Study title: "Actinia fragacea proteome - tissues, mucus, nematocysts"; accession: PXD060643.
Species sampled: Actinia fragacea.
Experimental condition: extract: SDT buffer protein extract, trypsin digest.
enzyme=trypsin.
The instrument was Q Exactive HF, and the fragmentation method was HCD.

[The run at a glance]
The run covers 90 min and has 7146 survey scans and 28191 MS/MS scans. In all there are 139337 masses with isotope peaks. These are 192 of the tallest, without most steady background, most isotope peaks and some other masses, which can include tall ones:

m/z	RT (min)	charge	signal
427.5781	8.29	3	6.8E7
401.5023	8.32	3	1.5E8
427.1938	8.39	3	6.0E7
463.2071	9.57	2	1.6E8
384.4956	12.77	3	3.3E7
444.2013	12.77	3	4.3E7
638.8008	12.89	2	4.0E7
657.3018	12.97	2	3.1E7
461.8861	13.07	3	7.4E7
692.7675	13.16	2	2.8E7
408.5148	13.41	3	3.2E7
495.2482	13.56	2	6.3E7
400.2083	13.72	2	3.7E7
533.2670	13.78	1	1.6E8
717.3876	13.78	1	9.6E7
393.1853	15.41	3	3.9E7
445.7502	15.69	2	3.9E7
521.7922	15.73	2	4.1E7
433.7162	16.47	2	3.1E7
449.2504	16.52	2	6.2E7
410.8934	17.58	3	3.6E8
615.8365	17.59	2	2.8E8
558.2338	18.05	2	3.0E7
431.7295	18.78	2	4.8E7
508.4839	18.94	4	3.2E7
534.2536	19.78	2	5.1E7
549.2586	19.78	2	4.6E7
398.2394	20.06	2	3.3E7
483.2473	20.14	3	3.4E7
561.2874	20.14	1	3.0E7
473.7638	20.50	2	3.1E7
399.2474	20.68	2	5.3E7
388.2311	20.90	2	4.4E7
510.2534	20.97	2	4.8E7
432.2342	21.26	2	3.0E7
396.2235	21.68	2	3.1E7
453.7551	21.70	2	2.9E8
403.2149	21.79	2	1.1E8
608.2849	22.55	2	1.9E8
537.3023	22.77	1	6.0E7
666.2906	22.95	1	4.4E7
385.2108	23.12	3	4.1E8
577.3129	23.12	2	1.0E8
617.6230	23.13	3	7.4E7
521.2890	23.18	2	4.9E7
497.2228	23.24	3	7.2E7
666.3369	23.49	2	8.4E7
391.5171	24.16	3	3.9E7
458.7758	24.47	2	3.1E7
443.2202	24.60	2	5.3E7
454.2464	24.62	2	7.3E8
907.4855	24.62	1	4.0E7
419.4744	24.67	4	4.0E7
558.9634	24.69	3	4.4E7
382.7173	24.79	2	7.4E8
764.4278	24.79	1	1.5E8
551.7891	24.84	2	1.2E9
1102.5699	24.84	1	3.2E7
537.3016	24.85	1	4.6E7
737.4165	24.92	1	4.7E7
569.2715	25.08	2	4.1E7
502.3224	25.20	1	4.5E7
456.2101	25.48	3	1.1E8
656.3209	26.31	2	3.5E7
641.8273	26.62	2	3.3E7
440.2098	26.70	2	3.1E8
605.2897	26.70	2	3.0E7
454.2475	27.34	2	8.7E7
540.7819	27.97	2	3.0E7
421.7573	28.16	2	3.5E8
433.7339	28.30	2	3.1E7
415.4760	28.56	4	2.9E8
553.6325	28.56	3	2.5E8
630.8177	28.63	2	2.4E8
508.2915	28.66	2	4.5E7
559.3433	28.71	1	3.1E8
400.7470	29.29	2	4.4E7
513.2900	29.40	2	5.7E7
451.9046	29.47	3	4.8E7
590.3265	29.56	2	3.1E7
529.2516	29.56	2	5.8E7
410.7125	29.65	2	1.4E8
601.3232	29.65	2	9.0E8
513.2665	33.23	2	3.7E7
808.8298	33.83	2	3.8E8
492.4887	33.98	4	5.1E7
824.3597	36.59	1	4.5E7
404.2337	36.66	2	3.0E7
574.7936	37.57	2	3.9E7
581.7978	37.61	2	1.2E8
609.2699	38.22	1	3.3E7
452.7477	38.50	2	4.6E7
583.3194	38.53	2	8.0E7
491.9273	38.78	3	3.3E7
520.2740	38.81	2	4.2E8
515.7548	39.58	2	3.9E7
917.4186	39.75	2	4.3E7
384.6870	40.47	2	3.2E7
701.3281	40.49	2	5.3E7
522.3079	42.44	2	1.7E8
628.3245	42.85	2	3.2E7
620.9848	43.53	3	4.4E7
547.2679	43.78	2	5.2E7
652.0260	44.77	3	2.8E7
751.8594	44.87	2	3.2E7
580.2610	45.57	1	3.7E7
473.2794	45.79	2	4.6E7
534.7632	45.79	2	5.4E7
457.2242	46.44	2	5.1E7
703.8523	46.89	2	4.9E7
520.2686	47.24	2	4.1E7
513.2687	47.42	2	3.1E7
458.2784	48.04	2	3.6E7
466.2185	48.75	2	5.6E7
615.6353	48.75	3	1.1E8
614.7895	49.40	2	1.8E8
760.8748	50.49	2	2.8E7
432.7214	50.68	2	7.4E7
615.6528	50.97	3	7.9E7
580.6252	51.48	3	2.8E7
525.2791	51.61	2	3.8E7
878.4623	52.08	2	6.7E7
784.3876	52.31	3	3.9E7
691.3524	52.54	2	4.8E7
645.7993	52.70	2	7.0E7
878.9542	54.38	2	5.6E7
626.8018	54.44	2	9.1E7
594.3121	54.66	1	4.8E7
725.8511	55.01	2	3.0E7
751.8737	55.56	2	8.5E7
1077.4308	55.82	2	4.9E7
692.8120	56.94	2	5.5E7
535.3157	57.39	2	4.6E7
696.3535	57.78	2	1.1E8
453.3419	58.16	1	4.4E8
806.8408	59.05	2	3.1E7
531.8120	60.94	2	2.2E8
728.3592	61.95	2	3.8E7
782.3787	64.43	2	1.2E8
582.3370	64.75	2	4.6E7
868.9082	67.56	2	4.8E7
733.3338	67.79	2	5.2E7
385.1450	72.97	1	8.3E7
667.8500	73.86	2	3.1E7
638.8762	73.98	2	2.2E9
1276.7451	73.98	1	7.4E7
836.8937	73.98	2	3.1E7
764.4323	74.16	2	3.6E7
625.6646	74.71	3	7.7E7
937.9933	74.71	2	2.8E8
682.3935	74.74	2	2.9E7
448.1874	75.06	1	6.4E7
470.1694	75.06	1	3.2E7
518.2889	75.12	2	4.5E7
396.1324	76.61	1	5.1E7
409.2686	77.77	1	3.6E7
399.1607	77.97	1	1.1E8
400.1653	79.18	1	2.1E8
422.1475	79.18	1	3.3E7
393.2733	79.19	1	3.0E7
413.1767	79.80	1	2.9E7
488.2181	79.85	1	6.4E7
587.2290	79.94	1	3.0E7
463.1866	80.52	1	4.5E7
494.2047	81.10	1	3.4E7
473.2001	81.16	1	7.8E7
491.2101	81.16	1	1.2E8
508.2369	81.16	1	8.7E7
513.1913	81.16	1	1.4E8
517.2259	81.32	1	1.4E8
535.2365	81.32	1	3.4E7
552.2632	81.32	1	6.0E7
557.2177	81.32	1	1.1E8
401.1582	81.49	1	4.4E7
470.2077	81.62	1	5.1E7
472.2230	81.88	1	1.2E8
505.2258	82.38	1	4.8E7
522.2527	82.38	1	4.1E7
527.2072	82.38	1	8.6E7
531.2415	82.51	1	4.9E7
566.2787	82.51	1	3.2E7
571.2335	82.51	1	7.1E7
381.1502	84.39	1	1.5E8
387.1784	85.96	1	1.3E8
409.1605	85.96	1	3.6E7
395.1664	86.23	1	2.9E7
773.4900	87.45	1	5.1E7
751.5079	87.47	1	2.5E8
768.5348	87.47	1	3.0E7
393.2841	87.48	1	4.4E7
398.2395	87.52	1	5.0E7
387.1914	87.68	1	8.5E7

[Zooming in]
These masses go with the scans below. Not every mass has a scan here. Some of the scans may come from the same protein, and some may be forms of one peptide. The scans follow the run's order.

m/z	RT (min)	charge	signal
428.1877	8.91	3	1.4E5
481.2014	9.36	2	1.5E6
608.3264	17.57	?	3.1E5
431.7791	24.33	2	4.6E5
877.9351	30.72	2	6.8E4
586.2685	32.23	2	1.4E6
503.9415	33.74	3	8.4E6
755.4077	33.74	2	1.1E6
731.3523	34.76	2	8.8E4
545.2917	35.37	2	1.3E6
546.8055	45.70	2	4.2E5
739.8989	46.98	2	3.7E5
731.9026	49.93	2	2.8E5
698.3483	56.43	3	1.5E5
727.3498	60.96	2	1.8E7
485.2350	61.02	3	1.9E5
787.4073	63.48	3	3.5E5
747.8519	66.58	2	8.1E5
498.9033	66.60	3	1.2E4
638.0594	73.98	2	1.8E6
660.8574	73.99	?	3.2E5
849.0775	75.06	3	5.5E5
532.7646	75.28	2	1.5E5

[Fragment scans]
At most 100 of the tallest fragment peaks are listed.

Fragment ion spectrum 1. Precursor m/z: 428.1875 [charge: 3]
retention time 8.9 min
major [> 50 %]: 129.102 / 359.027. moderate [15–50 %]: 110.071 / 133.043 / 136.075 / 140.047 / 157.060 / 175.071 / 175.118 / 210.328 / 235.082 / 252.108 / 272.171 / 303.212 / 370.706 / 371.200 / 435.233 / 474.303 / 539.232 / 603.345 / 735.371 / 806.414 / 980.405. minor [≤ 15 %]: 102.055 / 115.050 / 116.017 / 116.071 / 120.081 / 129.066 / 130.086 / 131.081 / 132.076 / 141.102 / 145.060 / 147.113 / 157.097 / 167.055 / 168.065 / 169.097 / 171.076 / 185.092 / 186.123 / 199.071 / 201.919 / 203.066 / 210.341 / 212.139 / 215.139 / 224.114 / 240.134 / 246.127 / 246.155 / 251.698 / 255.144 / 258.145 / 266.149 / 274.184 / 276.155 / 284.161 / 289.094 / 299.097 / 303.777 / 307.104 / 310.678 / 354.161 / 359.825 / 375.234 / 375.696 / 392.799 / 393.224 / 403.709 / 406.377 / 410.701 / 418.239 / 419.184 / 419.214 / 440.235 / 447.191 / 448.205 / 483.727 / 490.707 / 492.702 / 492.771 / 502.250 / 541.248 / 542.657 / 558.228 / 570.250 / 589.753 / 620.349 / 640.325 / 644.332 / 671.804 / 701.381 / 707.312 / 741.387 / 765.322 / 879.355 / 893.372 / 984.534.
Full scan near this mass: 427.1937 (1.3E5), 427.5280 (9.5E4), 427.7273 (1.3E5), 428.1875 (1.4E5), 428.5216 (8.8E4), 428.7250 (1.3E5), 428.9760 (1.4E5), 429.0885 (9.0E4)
Peptide matches:
  SDNC(+57.02)ADK(+57.02)YPR (fairly confident)
Annotated peaks: {"y1": 175.12, "y2": 272.17, "y3": 435.23, "y4": 620.35, "y4²⁺": 310.68, "y5": 735.37, "y6": 806.41, "y6²⁺": 403.71, "y7²⁺": 483.73, "b2": 203.07, "y2-NH3": 255.14, "y9-NH3²⁺": 589.75, "b3-H2O": 299.10, "a2": 175.07, "Imm-C(cam)": 133.04, "Imm-Y": 136.08}

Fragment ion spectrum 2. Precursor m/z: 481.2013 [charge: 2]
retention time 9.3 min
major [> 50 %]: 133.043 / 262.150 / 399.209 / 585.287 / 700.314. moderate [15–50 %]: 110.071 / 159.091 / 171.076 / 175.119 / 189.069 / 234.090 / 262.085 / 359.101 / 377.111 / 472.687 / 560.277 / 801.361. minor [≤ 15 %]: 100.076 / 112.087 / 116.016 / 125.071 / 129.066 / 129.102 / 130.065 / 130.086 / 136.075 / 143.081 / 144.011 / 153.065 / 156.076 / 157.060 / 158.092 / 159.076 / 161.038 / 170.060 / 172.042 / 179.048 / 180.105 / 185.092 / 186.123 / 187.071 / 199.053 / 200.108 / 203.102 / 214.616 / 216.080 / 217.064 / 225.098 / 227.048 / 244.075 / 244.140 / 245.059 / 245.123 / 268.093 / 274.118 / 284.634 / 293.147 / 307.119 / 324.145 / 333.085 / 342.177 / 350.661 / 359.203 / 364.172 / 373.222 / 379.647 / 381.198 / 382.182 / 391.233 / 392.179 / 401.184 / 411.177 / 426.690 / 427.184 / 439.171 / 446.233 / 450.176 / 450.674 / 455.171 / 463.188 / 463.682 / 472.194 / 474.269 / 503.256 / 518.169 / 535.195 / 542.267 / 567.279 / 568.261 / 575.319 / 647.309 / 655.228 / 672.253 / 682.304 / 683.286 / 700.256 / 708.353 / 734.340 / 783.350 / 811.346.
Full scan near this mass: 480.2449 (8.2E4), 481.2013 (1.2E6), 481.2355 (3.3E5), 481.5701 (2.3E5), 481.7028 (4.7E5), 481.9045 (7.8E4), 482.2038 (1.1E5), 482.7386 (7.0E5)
Peptide matches:
  C(+57.02)TDWHSR (confident)
Annotated peaks: {"y1": 175.12, "y2": 262.15, "y3": 399.21, "y4": 585.29, "y4²⁺": 293.15, "y5": 700.31, "y5²⁺": 350.66, "y6": 801.36, "y6²⁺": 401.18, "b2": 262.09, "b3": 377.11, "b5": 700.26, "y1-NH3": 158.09, "y2-H2O": 244.14, "y2-NH3": 245.12, "y3-H2O": 381.20, "y3-NH3": 382.18, "y4-H2O": 567.28, "y4-NH3": 568.26, "y4-NH3²⁺": 284.63, "y5-H2O": 682.30, "y5-NH3": 683.29, "y6-H2O": 783.35, "y6-H2O²⁺": 392.18, "b2-H2O": 244.08, "b3-H2O": 359.10, "a1": 133.04, "a2": 234.09, "a5": 672.25, "p-H2O²⁺": 472.19, "p-NH3²⁺": 472.69, "internal HS": 225.10, "internal WH": 324.15, "internal WHS": 411.18, "internal DWH": 439.17, "Imm-H": 110.07, "Imm-R-NH3": 112.09, "Imm-W": 159.09}

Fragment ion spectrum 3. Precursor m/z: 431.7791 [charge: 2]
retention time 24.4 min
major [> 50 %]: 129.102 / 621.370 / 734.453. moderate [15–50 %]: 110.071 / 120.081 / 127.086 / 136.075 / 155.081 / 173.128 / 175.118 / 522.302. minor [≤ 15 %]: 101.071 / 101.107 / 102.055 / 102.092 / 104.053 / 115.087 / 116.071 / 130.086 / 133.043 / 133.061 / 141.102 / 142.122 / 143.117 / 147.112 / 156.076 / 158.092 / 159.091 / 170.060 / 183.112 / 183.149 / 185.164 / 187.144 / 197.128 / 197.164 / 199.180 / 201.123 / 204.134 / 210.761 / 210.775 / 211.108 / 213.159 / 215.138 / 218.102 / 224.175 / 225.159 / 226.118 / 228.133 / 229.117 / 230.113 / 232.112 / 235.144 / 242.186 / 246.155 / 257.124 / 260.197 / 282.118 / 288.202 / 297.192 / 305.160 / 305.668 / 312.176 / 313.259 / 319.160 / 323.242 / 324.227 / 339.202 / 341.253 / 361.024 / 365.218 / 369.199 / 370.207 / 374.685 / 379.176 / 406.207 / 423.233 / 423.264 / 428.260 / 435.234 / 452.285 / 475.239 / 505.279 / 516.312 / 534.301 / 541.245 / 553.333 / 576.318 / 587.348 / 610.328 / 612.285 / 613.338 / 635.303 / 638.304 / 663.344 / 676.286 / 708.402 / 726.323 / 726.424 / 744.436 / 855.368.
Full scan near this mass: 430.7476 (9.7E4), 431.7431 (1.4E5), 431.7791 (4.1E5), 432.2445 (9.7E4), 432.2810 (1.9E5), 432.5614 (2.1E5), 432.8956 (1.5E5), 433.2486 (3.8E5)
Peptide matches:
  KLVVTFR (confident)
Annotated peaks: {"y1": 175.12, "y3": 423.23, "y4": 522.30, "y5": 621.37, "y6": 734.45, "b2": 242.19, "b3": 341.25, "y1-NH3": 158.09, "y2-NH3": 305.16, "y3-NH3": 406.21, "y4-NH3": 505.28, "b2-H2O": 224.18, "b2-NH3": 225.16, "b3-H2O": 323.24, "b3-NH3": 324.23, "a1": 101.11, "a3": 313.26, "p-NH3²⁺": 423.26, "Imm-F": 120.08}
Probable second peptide in the scan: LTIIENAGDGHR [z=3] - b2 215.14, y2 312.18, y3 369.20, y5 541.25, y6 612.29, y7 726.32, y8 855.37

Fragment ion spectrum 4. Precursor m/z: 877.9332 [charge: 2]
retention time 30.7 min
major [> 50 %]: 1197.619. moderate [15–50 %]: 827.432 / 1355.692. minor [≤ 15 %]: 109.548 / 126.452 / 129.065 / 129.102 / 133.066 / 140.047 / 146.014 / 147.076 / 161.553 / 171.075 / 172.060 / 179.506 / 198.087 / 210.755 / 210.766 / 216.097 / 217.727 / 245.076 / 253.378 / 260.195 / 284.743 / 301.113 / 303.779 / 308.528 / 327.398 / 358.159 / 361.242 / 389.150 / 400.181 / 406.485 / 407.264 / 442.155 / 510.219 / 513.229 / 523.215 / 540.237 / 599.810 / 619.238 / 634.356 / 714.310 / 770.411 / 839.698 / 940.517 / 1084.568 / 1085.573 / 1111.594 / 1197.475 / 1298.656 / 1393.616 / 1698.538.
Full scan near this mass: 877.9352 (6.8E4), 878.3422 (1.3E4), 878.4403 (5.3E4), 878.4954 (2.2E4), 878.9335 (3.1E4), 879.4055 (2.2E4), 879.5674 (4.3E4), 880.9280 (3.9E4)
Peptide matches: no confident match

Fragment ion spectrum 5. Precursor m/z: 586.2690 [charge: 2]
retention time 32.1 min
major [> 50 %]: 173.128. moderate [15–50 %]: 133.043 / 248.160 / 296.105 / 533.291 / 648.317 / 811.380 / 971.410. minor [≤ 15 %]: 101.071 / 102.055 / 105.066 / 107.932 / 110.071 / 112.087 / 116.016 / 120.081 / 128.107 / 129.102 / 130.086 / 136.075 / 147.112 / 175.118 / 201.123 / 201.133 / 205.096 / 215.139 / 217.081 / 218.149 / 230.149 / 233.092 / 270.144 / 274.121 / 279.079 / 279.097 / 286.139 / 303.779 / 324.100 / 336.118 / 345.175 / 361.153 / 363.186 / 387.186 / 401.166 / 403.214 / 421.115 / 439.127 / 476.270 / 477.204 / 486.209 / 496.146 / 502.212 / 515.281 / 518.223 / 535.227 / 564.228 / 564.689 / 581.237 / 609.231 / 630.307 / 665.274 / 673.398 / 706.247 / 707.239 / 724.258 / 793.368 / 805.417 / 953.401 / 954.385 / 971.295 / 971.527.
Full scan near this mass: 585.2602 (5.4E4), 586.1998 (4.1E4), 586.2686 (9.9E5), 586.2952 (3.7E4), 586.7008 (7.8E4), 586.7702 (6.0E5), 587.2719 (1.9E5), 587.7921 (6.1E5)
Peptide matches:
  SIC(+57.02)YDGLDTK (confident)
Annotated peaks: {"y1": 147.11, "y2": 248.16, "y3": 363.19, "y4": 476.27, "y5": 533.29, "y6": 648.32, "y7": 811.38, "y8": 971.41, "y8²⁺": 486.21, "b2": 201.12, "b3": 361.15, "y1-H2O": 129.10, "y1-NH3": 130.09, "y2-H2O": 230.15, "y3-H2O": 345.18, "y5-H2O": 515.28, "y6-H2O": 630.31, "y7-H2O": 793.37, "y8-H2O": 953.40, "y8-NH3": 954.39, "y8-H2O²⁺": 477.20, "a2": 173.13, "internal DT": 217.08, "internal IC(+57.02)": 274.12, "internal YD": 279.10, "internal DGL": 286.14, "internal C(+57.02)Y-CO": 296.11, "internal C(+57.02)Y": 324.10, "internal YDG": 336.12, "internal GLDT": 387.19, "internal DGLD": 401.17, "internal C(+57.02)YD": 439.13, "internal C(+57.02)YDG": 496.15, "Imm-C(cam)": 133.04, "Imm-Y": 136.08}

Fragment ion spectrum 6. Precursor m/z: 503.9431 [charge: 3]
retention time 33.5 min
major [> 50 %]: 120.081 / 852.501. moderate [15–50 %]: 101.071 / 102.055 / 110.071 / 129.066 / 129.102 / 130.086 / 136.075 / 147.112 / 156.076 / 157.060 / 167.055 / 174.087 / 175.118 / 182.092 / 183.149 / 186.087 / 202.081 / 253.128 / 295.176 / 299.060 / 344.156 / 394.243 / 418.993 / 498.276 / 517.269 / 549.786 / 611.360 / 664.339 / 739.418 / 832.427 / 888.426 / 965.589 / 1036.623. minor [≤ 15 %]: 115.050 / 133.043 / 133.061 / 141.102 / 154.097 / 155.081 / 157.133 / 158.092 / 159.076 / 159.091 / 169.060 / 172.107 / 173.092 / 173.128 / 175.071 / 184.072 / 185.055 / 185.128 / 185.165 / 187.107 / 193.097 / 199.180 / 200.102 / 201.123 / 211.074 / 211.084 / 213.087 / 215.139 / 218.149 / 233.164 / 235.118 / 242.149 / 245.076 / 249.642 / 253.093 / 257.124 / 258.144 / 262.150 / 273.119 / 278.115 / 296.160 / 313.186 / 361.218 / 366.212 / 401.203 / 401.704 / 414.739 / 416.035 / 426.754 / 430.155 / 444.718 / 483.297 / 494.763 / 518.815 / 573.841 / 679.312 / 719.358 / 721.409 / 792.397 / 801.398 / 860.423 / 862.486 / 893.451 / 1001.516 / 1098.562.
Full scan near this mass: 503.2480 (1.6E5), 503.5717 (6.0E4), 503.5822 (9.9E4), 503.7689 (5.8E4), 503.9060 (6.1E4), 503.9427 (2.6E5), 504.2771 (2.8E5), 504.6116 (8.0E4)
Peptide matches:
  QALVPISHFGGGQAK (confident)
Annotated peaks: {"y1": 147.11, "y2": 218.15, "y6": 517.27, "y7": 664.34, "y8": 801.40, "y8²⁺": 401.20, "y9": 888.43, "y9²⁺": 444.72, "y10": 1001.52, "y11": 1098.56, "y11²⁺": 549.79, "b2": 200.10, "b3": 313.19, "y1-H2O": 129.10, "y1-NH3": 130.09, "y2-NH3": 201.12, "b2-H2O": 182.09, "b3-H2O": 295.18, "b3-NH3": 296.16, "b4-H2O": 394.24, "b8-H2O²⁺": 414.74, "a1": 101.07, "a2": 172.11, "internal GQA": 257.12, "Imm-H": 110.07, "Imm-F": 120.08}

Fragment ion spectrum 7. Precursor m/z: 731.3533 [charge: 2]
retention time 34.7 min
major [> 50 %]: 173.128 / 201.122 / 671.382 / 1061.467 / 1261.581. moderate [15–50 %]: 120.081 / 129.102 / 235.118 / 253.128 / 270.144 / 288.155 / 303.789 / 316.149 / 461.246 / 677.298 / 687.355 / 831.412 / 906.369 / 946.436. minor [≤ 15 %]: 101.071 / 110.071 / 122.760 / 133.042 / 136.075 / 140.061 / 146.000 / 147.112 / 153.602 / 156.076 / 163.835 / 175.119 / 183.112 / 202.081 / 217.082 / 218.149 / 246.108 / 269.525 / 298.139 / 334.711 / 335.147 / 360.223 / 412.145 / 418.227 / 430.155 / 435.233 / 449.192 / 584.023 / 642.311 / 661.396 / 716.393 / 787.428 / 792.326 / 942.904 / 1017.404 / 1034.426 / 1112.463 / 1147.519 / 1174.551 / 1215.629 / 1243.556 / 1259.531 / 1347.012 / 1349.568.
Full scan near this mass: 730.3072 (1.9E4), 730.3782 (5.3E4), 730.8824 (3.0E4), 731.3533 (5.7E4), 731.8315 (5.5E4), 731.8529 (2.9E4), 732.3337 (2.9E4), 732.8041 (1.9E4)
Peptide matches:
  TVSLDDC(+57.02)PIGQTR (confident)
Annotated peaks: {"y1": 175.12, "y4": 461.25, "y6": 671.38, "y7": 831.41, "y8": 946.44, "y9": 1061.47, "y10": 1174.55, "y11": 1261.58, "b2": 201.12, "b3": 288.16, "b2-H2O": 183.11, "b3-H2O": 270.14, "a2": 173.13, "Imm-Q": 101.07, "Imm-C(cam)": 133.04}
Probable second peptide in the scan: ISDLQNDLDNC(+57.02)R [z=2] - b3 316.15, y2 335.15, y3 449.19, y5 677.30, y6 792.33, y7 906.37, y8 1034.43, y9 1147.52, y11 1349.57

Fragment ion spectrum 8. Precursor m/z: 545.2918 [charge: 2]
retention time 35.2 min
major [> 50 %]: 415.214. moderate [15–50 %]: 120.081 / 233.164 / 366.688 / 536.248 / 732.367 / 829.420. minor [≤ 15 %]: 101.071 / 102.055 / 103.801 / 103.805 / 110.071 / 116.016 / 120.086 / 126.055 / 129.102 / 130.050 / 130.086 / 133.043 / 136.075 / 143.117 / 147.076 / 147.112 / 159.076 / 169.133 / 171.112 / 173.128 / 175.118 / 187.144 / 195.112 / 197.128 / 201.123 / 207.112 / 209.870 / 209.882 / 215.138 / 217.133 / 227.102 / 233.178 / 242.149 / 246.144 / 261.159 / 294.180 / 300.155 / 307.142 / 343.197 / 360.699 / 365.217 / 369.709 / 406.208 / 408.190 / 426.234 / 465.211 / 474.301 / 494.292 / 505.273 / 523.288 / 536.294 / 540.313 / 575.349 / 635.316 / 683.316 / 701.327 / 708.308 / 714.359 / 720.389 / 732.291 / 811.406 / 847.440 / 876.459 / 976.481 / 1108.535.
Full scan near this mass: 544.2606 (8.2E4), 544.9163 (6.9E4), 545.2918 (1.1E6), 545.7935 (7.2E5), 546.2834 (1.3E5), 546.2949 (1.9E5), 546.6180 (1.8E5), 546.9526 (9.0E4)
Peptide matches:
  LFPPVAGTC(+57.02)K (confident)
Annotated peaks: {"y1": 147.11, "y2": 307.14, "y3": 408.19, "y4": 465.21, "y5": 536.25, "y6": 635.32, "y7": 732.37, "y7²⁺": 366.69, "y8": 829.42, "y8²⁺": 415.21, "y9": 976.48, "b2": 261.16, "y1-H2O": 129.10, "y1-NH3": 130.09, "y7-H2O": 714.36, "y8-H2O": 811.41, "y8-H2O²⁺": 406.21, "a2": 233.16, "internal VA-CO": 143.12, "internal GT": 159.08, "internal PV-CO": 169.13, "internal VA": 171.11, "internal PP": 195.11, "internal PV": 197.13, "internal PPV": 294.18, "internal PPVA": 365.22, "internal PVAGT": 426.23, "internal PPVAGT": 523.29, "Imm-F": 120.08, "Imm-C(cam)": 133.04}

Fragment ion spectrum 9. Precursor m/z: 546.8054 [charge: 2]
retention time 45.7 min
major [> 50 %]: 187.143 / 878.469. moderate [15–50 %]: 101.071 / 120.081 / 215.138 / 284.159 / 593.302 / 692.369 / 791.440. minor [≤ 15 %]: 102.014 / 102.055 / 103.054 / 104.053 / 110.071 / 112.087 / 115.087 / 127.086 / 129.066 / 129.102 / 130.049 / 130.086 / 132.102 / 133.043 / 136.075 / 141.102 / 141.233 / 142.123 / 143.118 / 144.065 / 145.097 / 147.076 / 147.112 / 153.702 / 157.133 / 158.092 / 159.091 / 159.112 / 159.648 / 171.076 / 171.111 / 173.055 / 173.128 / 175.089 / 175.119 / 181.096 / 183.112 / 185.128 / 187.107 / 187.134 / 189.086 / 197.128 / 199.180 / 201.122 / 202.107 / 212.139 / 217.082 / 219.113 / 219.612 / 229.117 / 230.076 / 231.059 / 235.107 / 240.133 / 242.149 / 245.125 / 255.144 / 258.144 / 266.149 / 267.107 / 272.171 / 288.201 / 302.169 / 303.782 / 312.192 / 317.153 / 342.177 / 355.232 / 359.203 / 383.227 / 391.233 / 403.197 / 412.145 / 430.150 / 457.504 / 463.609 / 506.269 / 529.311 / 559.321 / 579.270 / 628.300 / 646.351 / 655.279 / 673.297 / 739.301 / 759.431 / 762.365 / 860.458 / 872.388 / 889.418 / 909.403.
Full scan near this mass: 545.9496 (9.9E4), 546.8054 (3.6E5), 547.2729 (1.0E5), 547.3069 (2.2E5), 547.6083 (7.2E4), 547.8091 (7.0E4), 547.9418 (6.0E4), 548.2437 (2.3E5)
Peptide matches:
  TLSVVSFSPR (confident)
Annotated peaks: {"y1": 175.12, "y2": 272.17, "y3": 359.20, "y4": 506.27, "y5": 593.30, "y6": 692.37, "y7": 791.44, "y8": 878.47, "b2": 215.14, "b3": 302.17, "y1-NH3": 158.09, "y2-NH3": 255.14, "y3-NH3": 342.18, "y8-H2O": 860.46, "b2-H2O": 197.13, "b3-H2O": 284.16, "b4-H2O": 383.23, "a2": 187.14, "internal SV-CO": 159.11, "internal LS-CO": 173.13, "internal LS-H2O": 183.11, "internal SV": 187.11, "internal LS": 201.12, "internal SF": 235.11, "Imm-R-NH3": 112.09, "Imm-F": 120.08}

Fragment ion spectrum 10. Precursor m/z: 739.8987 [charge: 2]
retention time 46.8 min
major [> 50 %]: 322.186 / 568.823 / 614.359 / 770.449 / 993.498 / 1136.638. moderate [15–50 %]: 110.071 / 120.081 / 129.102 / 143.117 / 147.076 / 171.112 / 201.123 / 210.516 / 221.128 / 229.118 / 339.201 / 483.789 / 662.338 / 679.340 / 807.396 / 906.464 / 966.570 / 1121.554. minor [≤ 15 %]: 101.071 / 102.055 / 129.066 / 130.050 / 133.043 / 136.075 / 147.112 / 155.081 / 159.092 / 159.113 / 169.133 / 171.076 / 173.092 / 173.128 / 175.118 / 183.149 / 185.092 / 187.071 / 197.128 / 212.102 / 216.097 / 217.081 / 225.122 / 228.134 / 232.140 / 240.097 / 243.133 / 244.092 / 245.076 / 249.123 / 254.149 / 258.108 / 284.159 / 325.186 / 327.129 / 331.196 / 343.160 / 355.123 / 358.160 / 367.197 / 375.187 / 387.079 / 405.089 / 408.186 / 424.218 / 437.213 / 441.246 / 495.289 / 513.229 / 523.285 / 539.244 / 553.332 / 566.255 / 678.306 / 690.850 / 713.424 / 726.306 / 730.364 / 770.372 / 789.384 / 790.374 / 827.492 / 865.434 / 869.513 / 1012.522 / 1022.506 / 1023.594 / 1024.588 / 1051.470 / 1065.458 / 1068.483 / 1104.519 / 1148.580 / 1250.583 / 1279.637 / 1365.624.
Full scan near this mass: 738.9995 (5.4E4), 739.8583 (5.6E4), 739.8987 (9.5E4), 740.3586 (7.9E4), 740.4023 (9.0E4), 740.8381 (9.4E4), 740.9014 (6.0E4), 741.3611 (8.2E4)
Peptide matches:
  GIGDP(+15.99)GPVGVP(+15.99)GIVGR (leaning)
Annotated peaks: {"y1": 175.12, "y2": 232.14, "y6": 614.36, "y7": 713.42, "y8": 770.45, "y9": 869.51, "y10": 966.57, "y10²⁺": 483.79, "y11": 1023.59, "y12": 1136.64, "y12²⁺": 568.82, "b2": 171.11, "b3": 228.13, "b4": 343.16, "b6": 513.23, "b10": 865.43, "b13": 1148.58, "a2": 143.12, "internal GPV": 254.15, "internal P(+15.99)GI": 284.16, "internal P(+15.99)GPV": 367.20, "internal P(+15.99)GPVG": 424.22, "internal P(+15.99)GPVGV": 523.29}

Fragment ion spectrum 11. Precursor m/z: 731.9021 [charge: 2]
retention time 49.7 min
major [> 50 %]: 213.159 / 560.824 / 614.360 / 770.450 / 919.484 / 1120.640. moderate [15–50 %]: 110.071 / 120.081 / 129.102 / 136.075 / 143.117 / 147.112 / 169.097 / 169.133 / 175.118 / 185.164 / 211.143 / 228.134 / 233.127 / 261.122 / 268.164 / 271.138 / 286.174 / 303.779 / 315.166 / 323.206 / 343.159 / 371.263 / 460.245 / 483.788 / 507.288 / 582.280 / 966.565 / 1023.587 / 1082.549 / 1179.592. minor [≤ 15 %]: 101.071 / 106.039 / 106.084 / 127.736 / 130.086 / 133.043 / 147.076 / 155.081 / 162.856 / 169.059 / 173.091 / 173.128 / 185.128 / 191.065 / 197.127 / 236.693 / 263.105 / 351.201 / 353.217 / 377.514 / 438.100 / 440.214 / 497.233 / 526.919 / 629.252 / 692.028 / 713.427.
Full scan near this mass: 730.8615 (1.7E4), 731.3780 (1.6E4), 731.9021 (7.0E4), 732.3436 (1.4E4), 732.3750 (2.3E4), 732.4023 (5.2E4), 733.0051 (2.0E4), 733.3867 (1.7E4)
Peptide matches:
  GIGDPGPVGVP(+15.99)GIVGR (leaning)
Annotated peaks: {"y1": 175.12, "y6": 614.36, "y7": 713.43, "y8": 770.45, "y10": 966.57, "y10²⁺": 483.79, "y11": 1023.59, "y12": 1120.64, "y12²⁺": 560.82, "b3": 228.13, "b4": 343.16, "b5": 440.21, "b6": 497.23, "a2": 143.12, "a4": 315.17, "internal PGPV": 351.20, "internal PVGV": 353.22, "internal PGPVGV": 507.29}

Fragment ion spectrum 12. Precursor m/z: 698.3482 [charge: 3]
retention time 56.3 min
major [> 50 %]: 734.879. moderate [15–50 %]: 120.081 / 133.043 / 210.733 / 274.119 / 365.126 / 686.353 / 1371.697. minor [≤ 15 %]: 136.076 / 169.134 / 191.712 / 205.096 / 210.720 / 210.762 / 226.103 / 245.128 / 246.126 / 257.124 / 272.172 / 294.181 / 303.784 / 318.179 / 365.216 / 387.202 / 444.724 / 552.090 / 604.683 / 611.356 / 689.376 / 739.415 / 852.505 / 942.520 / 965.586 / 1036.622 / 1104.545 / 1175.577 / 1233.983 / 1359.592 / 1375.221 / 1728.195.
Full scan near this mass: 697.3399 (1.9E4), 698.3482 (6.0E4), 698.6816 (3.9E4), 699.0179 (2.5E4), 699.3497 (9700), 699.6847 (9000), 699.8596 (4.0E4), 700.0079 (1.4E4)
Peptide matches:
  GFC(+57.02)LFPPVAGTC(+57.02)K(+57.02)ESLPR (doubtful)
Annotated peaks: {"y2": 272.17, "y9": 1104.55, "y10": 1175.58, "y12": 1371.70, "y12²⁺": 686.35, "y13²⁺": 734.88, "b2": 205.10, "b3": 365.13, "internal FP": 245.13, "internal C(+57.02)L-CO": 246.13, "internal C(+57.02)L": 274.12, "internal PPV": 294.18, "internal PPVA": 365.22, "Imm-F": 120.08, "Imm-C(cam)": 133.04}

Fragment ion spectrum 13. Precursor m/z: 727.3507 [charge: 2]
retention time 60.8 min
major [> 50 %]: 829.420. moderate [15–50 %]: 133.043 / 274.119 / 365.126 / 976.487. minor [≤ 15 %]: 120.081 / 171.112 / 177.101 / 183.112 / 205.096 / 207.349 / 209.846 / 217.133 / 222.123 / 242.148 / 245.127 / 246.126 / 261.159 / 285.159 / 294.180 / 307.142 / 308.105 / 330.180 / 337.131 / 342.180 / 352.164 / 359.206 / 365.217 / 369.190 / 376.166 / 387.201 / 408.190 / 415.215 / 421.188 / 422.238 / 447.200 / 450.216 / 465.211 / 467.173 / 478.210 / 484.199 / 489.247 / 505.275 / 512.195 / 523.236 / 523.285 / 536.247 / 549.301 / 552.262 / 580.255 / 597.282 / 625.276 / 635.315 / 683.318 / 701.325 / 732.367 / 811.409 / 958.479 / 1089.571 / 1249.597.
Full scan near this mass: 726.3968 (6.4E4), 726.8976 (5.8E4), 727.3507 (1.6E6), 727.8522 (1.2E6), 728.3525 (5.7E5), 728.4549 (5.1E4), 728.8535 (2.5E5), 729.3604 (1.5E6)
Relative to scan 8, the neutral mass is about 364.12 Da heavier. The peaks in common include scan 8's y3, y4, y5, y6, y7, y8, y8²⁺ and y9. Moved by the same mass: that scan's b2 to 625.28 (b5 here).
Peptide matches:
  GFC(+57.02)LFPPVAGTC(+57.02)K (confident)
Annotated peaks: {"y2": 307.14, "y3": 408.19, "y4": 465.21, "y5": 536.25, "y6": 635.32, "y7": 732.37, "y8": 829.42, "y8²⁺": 415.22, "y9": 976.49, "y10": 1089.57, "y11": 1249.60, "b2": 205.10, "b3": 365.13, "b4": 478.21, "b5": 625.28, "y4-H2O": 447.20, "y8-H2O": 811.41, "y9-H2O": 958.48, "a2": 177.10, "a3": 337.13, "a4": 450.22, "a5": 597.28, "internal VA": 171.11, "internal FP-CO": 217.13, "internal FP": 245.13, "internal C(+57.02)L-CO": 246.13, "internal LF": 261.16, "internal C(+57.02)L": 274.12, "internal PPV": 294.18, "internal FC(+57.02)": 308.11, "internal FPP": 342.18, "internal PPVA": 365.22, "internal FC(+57.02)L": 421.19, "internal PPVAG": 422.24, "internal PPVAGT": 523.29, "Imm-F": 120.08, "Imm-C(cam)": 133.04}

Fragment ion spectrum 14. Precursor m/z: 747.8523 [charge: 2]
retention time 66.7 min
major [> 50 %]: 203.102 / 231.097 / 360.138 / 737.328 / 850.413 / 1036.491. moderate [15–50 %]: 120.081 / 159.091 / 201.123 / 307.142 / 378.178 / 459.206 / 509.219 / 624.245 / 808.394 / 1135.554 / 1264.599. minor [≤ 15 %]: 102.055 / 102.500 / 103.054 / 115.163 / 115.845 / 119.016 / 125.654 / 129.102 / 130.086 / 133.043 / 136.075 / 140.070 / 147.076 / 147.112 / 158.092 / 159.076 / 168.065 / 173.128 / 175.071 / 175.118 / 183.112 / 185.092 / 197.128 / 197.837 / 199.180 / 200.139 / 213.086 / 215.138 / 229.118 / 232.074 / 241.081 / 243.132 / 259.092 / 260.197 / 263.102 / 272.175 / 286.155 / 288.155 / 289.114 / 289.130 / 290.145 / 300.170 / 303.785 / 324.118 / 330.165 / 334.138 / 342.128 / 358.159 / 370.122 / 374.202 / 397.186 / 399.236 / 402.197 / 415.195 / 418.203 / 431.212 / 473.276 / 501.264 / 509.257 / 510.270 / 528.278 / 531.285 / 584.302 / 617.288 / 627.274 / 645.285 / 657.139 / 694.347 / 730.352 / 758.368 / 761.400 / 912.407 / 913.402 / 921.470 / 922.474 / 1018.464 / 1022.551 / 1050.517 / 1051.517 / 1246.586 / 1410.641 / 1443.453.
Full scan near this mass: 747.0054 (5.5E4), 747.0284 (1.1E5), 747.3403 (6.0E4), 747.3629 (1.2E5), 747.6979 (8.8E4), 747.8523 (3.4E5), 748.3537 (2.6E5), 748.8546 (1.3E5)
Peptide matches:
  TEEVWLLDMAC(+57.02)K (confident)
Annotated peaks: {"y1": 147.11, "y2": 307.14, "y3": 378.18, "y4": 509.22, "y5": 624.25, "y6": 737.33, "y7": 850.41, "y8": 1036.49, "y9": 1135.55, "y10": 1264.60, "b2": 231.10, "b3": 360.14, "b4": 459.21, "b5": 645.29, "b6": 758.37, "y1-H2O": 129.10, "y1-NH3": 130.09, "y2-H2O": 289.13, "y10-H2O": 1246.59, "b2-H2O": 213.09, "b3-H2O": 342.13, "b5-H2O": 627.27, "a2": 203.10, "a4": 431.21, "a5": 617.29, "internal EV-CO": 201.12, "internal EV": 229.12, "internal AC(+57.02)": 232.07, "internal EE-H2O": 241.08, "internal EE": 259.09, "internal WL-CO": 272.18, "internal VW": 286.16, "internal WL": 300.17, "internal EEV": 358.16, "internal EVW-H2O": 397.19, "internal VWL": 399.24, "internal EVW": 415.20, "internal EVWL": 528.28, "Imm-E": 102.06, "Imm-C(cam)": 133.04, "Imm-W": 159.09}

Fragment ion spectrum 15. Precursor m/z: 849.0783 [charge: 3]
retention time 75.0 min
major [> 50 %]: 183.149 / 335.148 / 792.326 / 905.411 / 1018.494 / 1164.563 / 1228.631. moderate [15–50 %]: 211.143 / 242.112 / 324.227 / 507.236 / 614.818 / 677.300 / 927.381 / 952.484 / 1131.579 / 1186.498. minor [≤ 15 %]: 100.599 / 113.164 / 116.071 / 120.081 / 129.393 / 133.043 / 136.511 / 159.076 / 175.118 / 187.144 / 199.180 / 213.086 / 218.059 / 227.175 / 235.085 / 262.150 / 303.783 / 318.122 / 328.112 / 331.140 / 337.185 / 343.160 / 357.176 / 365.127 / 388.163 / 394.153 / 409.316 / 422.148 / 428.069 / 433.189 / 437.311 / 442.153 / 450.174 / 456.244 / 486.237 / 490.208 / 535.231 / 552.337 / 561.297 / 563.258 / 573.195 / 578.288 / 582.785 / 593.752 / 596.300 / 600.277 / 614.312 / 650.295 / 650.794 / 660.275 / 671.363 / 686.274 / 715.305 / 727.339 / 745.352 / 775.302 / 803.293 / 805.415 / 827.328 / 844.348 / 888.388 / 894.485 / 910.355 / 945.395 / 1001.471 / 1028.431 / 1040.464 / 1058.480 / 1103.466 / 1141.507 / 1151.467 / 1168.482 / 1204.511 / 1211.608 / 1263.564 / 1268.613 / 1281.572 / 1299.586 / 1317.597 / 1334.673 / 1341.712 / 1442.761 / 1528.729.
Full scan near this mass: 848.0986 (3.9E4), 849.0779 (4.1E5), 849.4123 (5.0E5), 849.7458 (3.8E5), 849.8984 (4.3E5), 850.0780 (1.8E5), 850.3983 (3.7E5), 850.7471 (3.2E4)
Peptide matches:
  ASTAGSLM(+15.99)N(-17.03)DEKLPILIDNLDC(+57.02)R (tentative)
Annotated peaks: {"y1": 175.12, "y2": 335.15, "y3": 450.17, "y4": 563.26, "y5": 677.30, "y6": 792.33, "y7": 905.41, "y8": 1018.49, "y9": 1131.58, "y10": 1228.63, "y10²⁺": 614.82, "y11": 1341.71, "y11²⁺": 671.36, "b2": 159.08, "b12": 1204.51, "b13": 1317.60, "y2-NH3": 318.12, "y5-NH3": 660.28, "y6-NH3": 775.30, "y7-NH3": 888.39, "y8-NH3": 1001.47, "y10-NH3": 1211.61, "b3-H2O": 242.11, "b12-H2O": 1186.50, "b12-H2O²⁺": 593.75, "b13-H2O": 1299.59, "b13-H2O²⁺": 650.30, "internal LP-CO": 183.15, "internal IL-CO": 199.18, "internal LP": 211.14, "internal IL": 227.18, "internal LPI": 324.23, "internal IDN": 343.16, "internal LPIL": 437.31, "internal LIDN": 456.24, "internal PILID": 552.34, "Imm-C(cam)": 133.04, "b13-H2O²⁺ M+1": 650.79}

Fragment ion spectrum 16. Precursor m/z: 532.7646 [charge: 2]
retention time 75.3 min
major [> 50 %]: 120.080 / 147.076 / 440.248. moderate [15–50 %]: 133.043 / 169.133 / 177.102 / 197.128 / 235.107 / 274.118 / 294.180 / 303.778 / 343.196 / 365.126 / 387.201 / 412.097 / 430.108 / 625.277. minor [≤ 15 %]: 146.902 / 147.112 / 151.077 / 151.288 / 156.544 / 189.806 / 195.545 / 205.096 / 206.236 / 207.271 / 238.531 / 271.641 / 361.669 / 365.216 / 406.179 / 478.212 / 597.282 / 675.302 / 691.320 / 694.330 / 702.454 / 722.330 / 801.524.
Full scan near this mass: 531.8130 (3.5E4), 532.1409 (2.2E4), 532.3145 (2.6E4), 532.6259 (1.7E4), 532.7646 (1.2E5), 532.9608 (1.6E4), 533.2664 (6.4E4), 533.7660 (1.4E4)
Relative to scan 13, the neutral mass is about 389.17 Da lighter. The peaks in common include scan 13's b2, b3, b4 and b5. Shifted by that mass: scan 13's y5 to 147.08 (y2 here), y7 to 343.20 (y4 here), y8 to 440.25 (y5 here).
Peptide matches:
  GFC(+57.02)LFPPVAG (confident)
Annotated peaks: {"y2": 147.08, "y4": 343.20, "y5": 440.25, "b2": 205.10, "b3": 365.13, "b4": 478.21, "b5": 625.28, "b6": 722.33, "a2": 177.10, "a5": 597.28, "a6": 694.33, "internal PV-CO": 169.13, "internal PV": 197.13, "internal C(+57.02)L": 274.12, "internal PPV": 294.18, "internal PPVA": 365.22, "Imm-F": 120.08, "Imm-C(cam)": 133.04}

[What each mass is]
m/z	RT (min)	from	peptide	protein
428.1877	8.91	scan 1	SDNC(+57.02)ADK(+57.02)YPR	Uncharacterized protein LOC116306328 (A0A6P8IYH9)
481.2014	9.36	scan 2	C(+57.02)TDWHSR	Uncharacterized protein LOC116306328 (A0A6P8IYH9)
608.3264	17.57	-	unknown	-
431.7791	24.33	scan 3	KLVVTFR	Collagen alpha-1(IV) chain-like (A0A6P8IXE8)
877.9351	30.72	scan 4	unknown	-
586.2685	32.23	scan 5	SIC(+57.02)YDGLDTK	a variant or close relative of Deleted in malignant brain tumors 1 protein-like (A0A6P8IHA4)
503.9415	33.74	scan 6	QALVPISHFGGGQAK	Deleted in malignant brain tumors 1 protein-like (A0A6P8IHA4)
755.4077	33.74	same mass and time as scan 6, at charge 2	QALVPISHFGGGQAK	Deleted in malignant brain tumors 1 protein-like (A0A6P8IHA4)
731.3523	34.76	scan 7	TVSLDDC(+57.02)PIGQTR	ZP domain-containing protein-like (A0A6P8IJU4)
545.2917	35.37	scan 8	LFPPVAGTC(+57.02)K	KappaPI-actitoxin-Avd3e-like (A0A6P8HTQ4)
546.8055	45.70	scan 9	TLSVVSFSPR	ZP domain-containing protein-like (A0A6P8IJU4)
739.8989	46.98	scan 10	GIGDP(+15.99)GPVGVP(+15.99)GIVGR (uncertain)	Collagen alpha-1(IV) chain-like (A0A6P8IXE8), if the peptide is right
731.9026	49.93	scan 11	GIGDPGPVGVP(+15.99)GIVGR (uncertain)	Collagen alpha-1(IV) chain-like (A0A6P8IXE8), if the peptide is right
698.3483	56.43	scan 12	GFC(+57.02)LFPPVAGTC(+57.02)K(+57.02)ESLPR (only a guess)	KappaPI-actitoxin-Avd3e-like (A0A6P8HTQ4), if the peptide is right
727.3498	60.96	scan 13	GFC(+57.02)LFPPVAGTC(+57.02)K	KappaPI-actitoxin-Avd3e-like (A0A6P8HTQ4)
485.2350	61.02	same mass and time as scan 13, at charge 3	GFC(+57.02)LFPPVAGTC(+57.02)K	KappaPI-actitoxin-Avd3e-like (A0A6P8HTQ4)
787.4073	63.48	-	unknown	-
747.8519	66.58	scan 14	TEEVWLLDMAC(+57.02)K	Deleted in malignant brain tumors 1 protein-like (A0A6P8IHA4)
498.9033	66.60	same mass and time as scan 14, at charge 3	TEEVWLLDMAC(+57.02)K	Deleted in malignant brain tumors 1 protein-like (A0A6P8IHA4)
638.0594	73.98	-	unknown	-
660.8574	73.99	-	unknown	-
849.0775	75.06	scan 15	ASTAGSLM(+15.99)N(-17.03)DEKLPILIDNLDC(+57.02)R (uncertain)	Deleted in malignant brain tumors 1 protein-like (A0A6P8IHA4), if the peptide is right
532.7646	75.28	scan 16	GFC(+57.02)LFPPVAG	KappaPI-actitoxin-Avd3e-like (A0A6P8HTQ4)

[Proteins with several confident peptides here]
- Scans 1 and 2: 2 peptides of Uncharacterized protein LOC116306328 (LOC116306328, A0A6P8IYH9, Actinia tenebrosa). These scans cover residues 25-34 and 66-72 of its 103 residues.
- Scans 5, 6 and 14: 3 peptides of Deleted in malignant brain tumors 1 protein-like (LOC116301324, A0A6P8IHA4, Actinia tenebrosa) or of its close relatives. Scan 15 may belong here too.
- Scans 7 and 9: 2 peptides of ZP domain-containing protein-like (LOC116301743, A0A6P8IJU4, Actinia tenebrosa). These scans cover residues 275-287 and 476-485 of its 722 residues.
- Scans 8, 13 and 16: 3 peptides of KappaPI-actitoxin-Avd3e-like (LOC116295041, A0A6P8HTQ4, Actinia tenebrosa). These scans cover residues 79-91 of its 136 residues. Scan 12 may belong here too.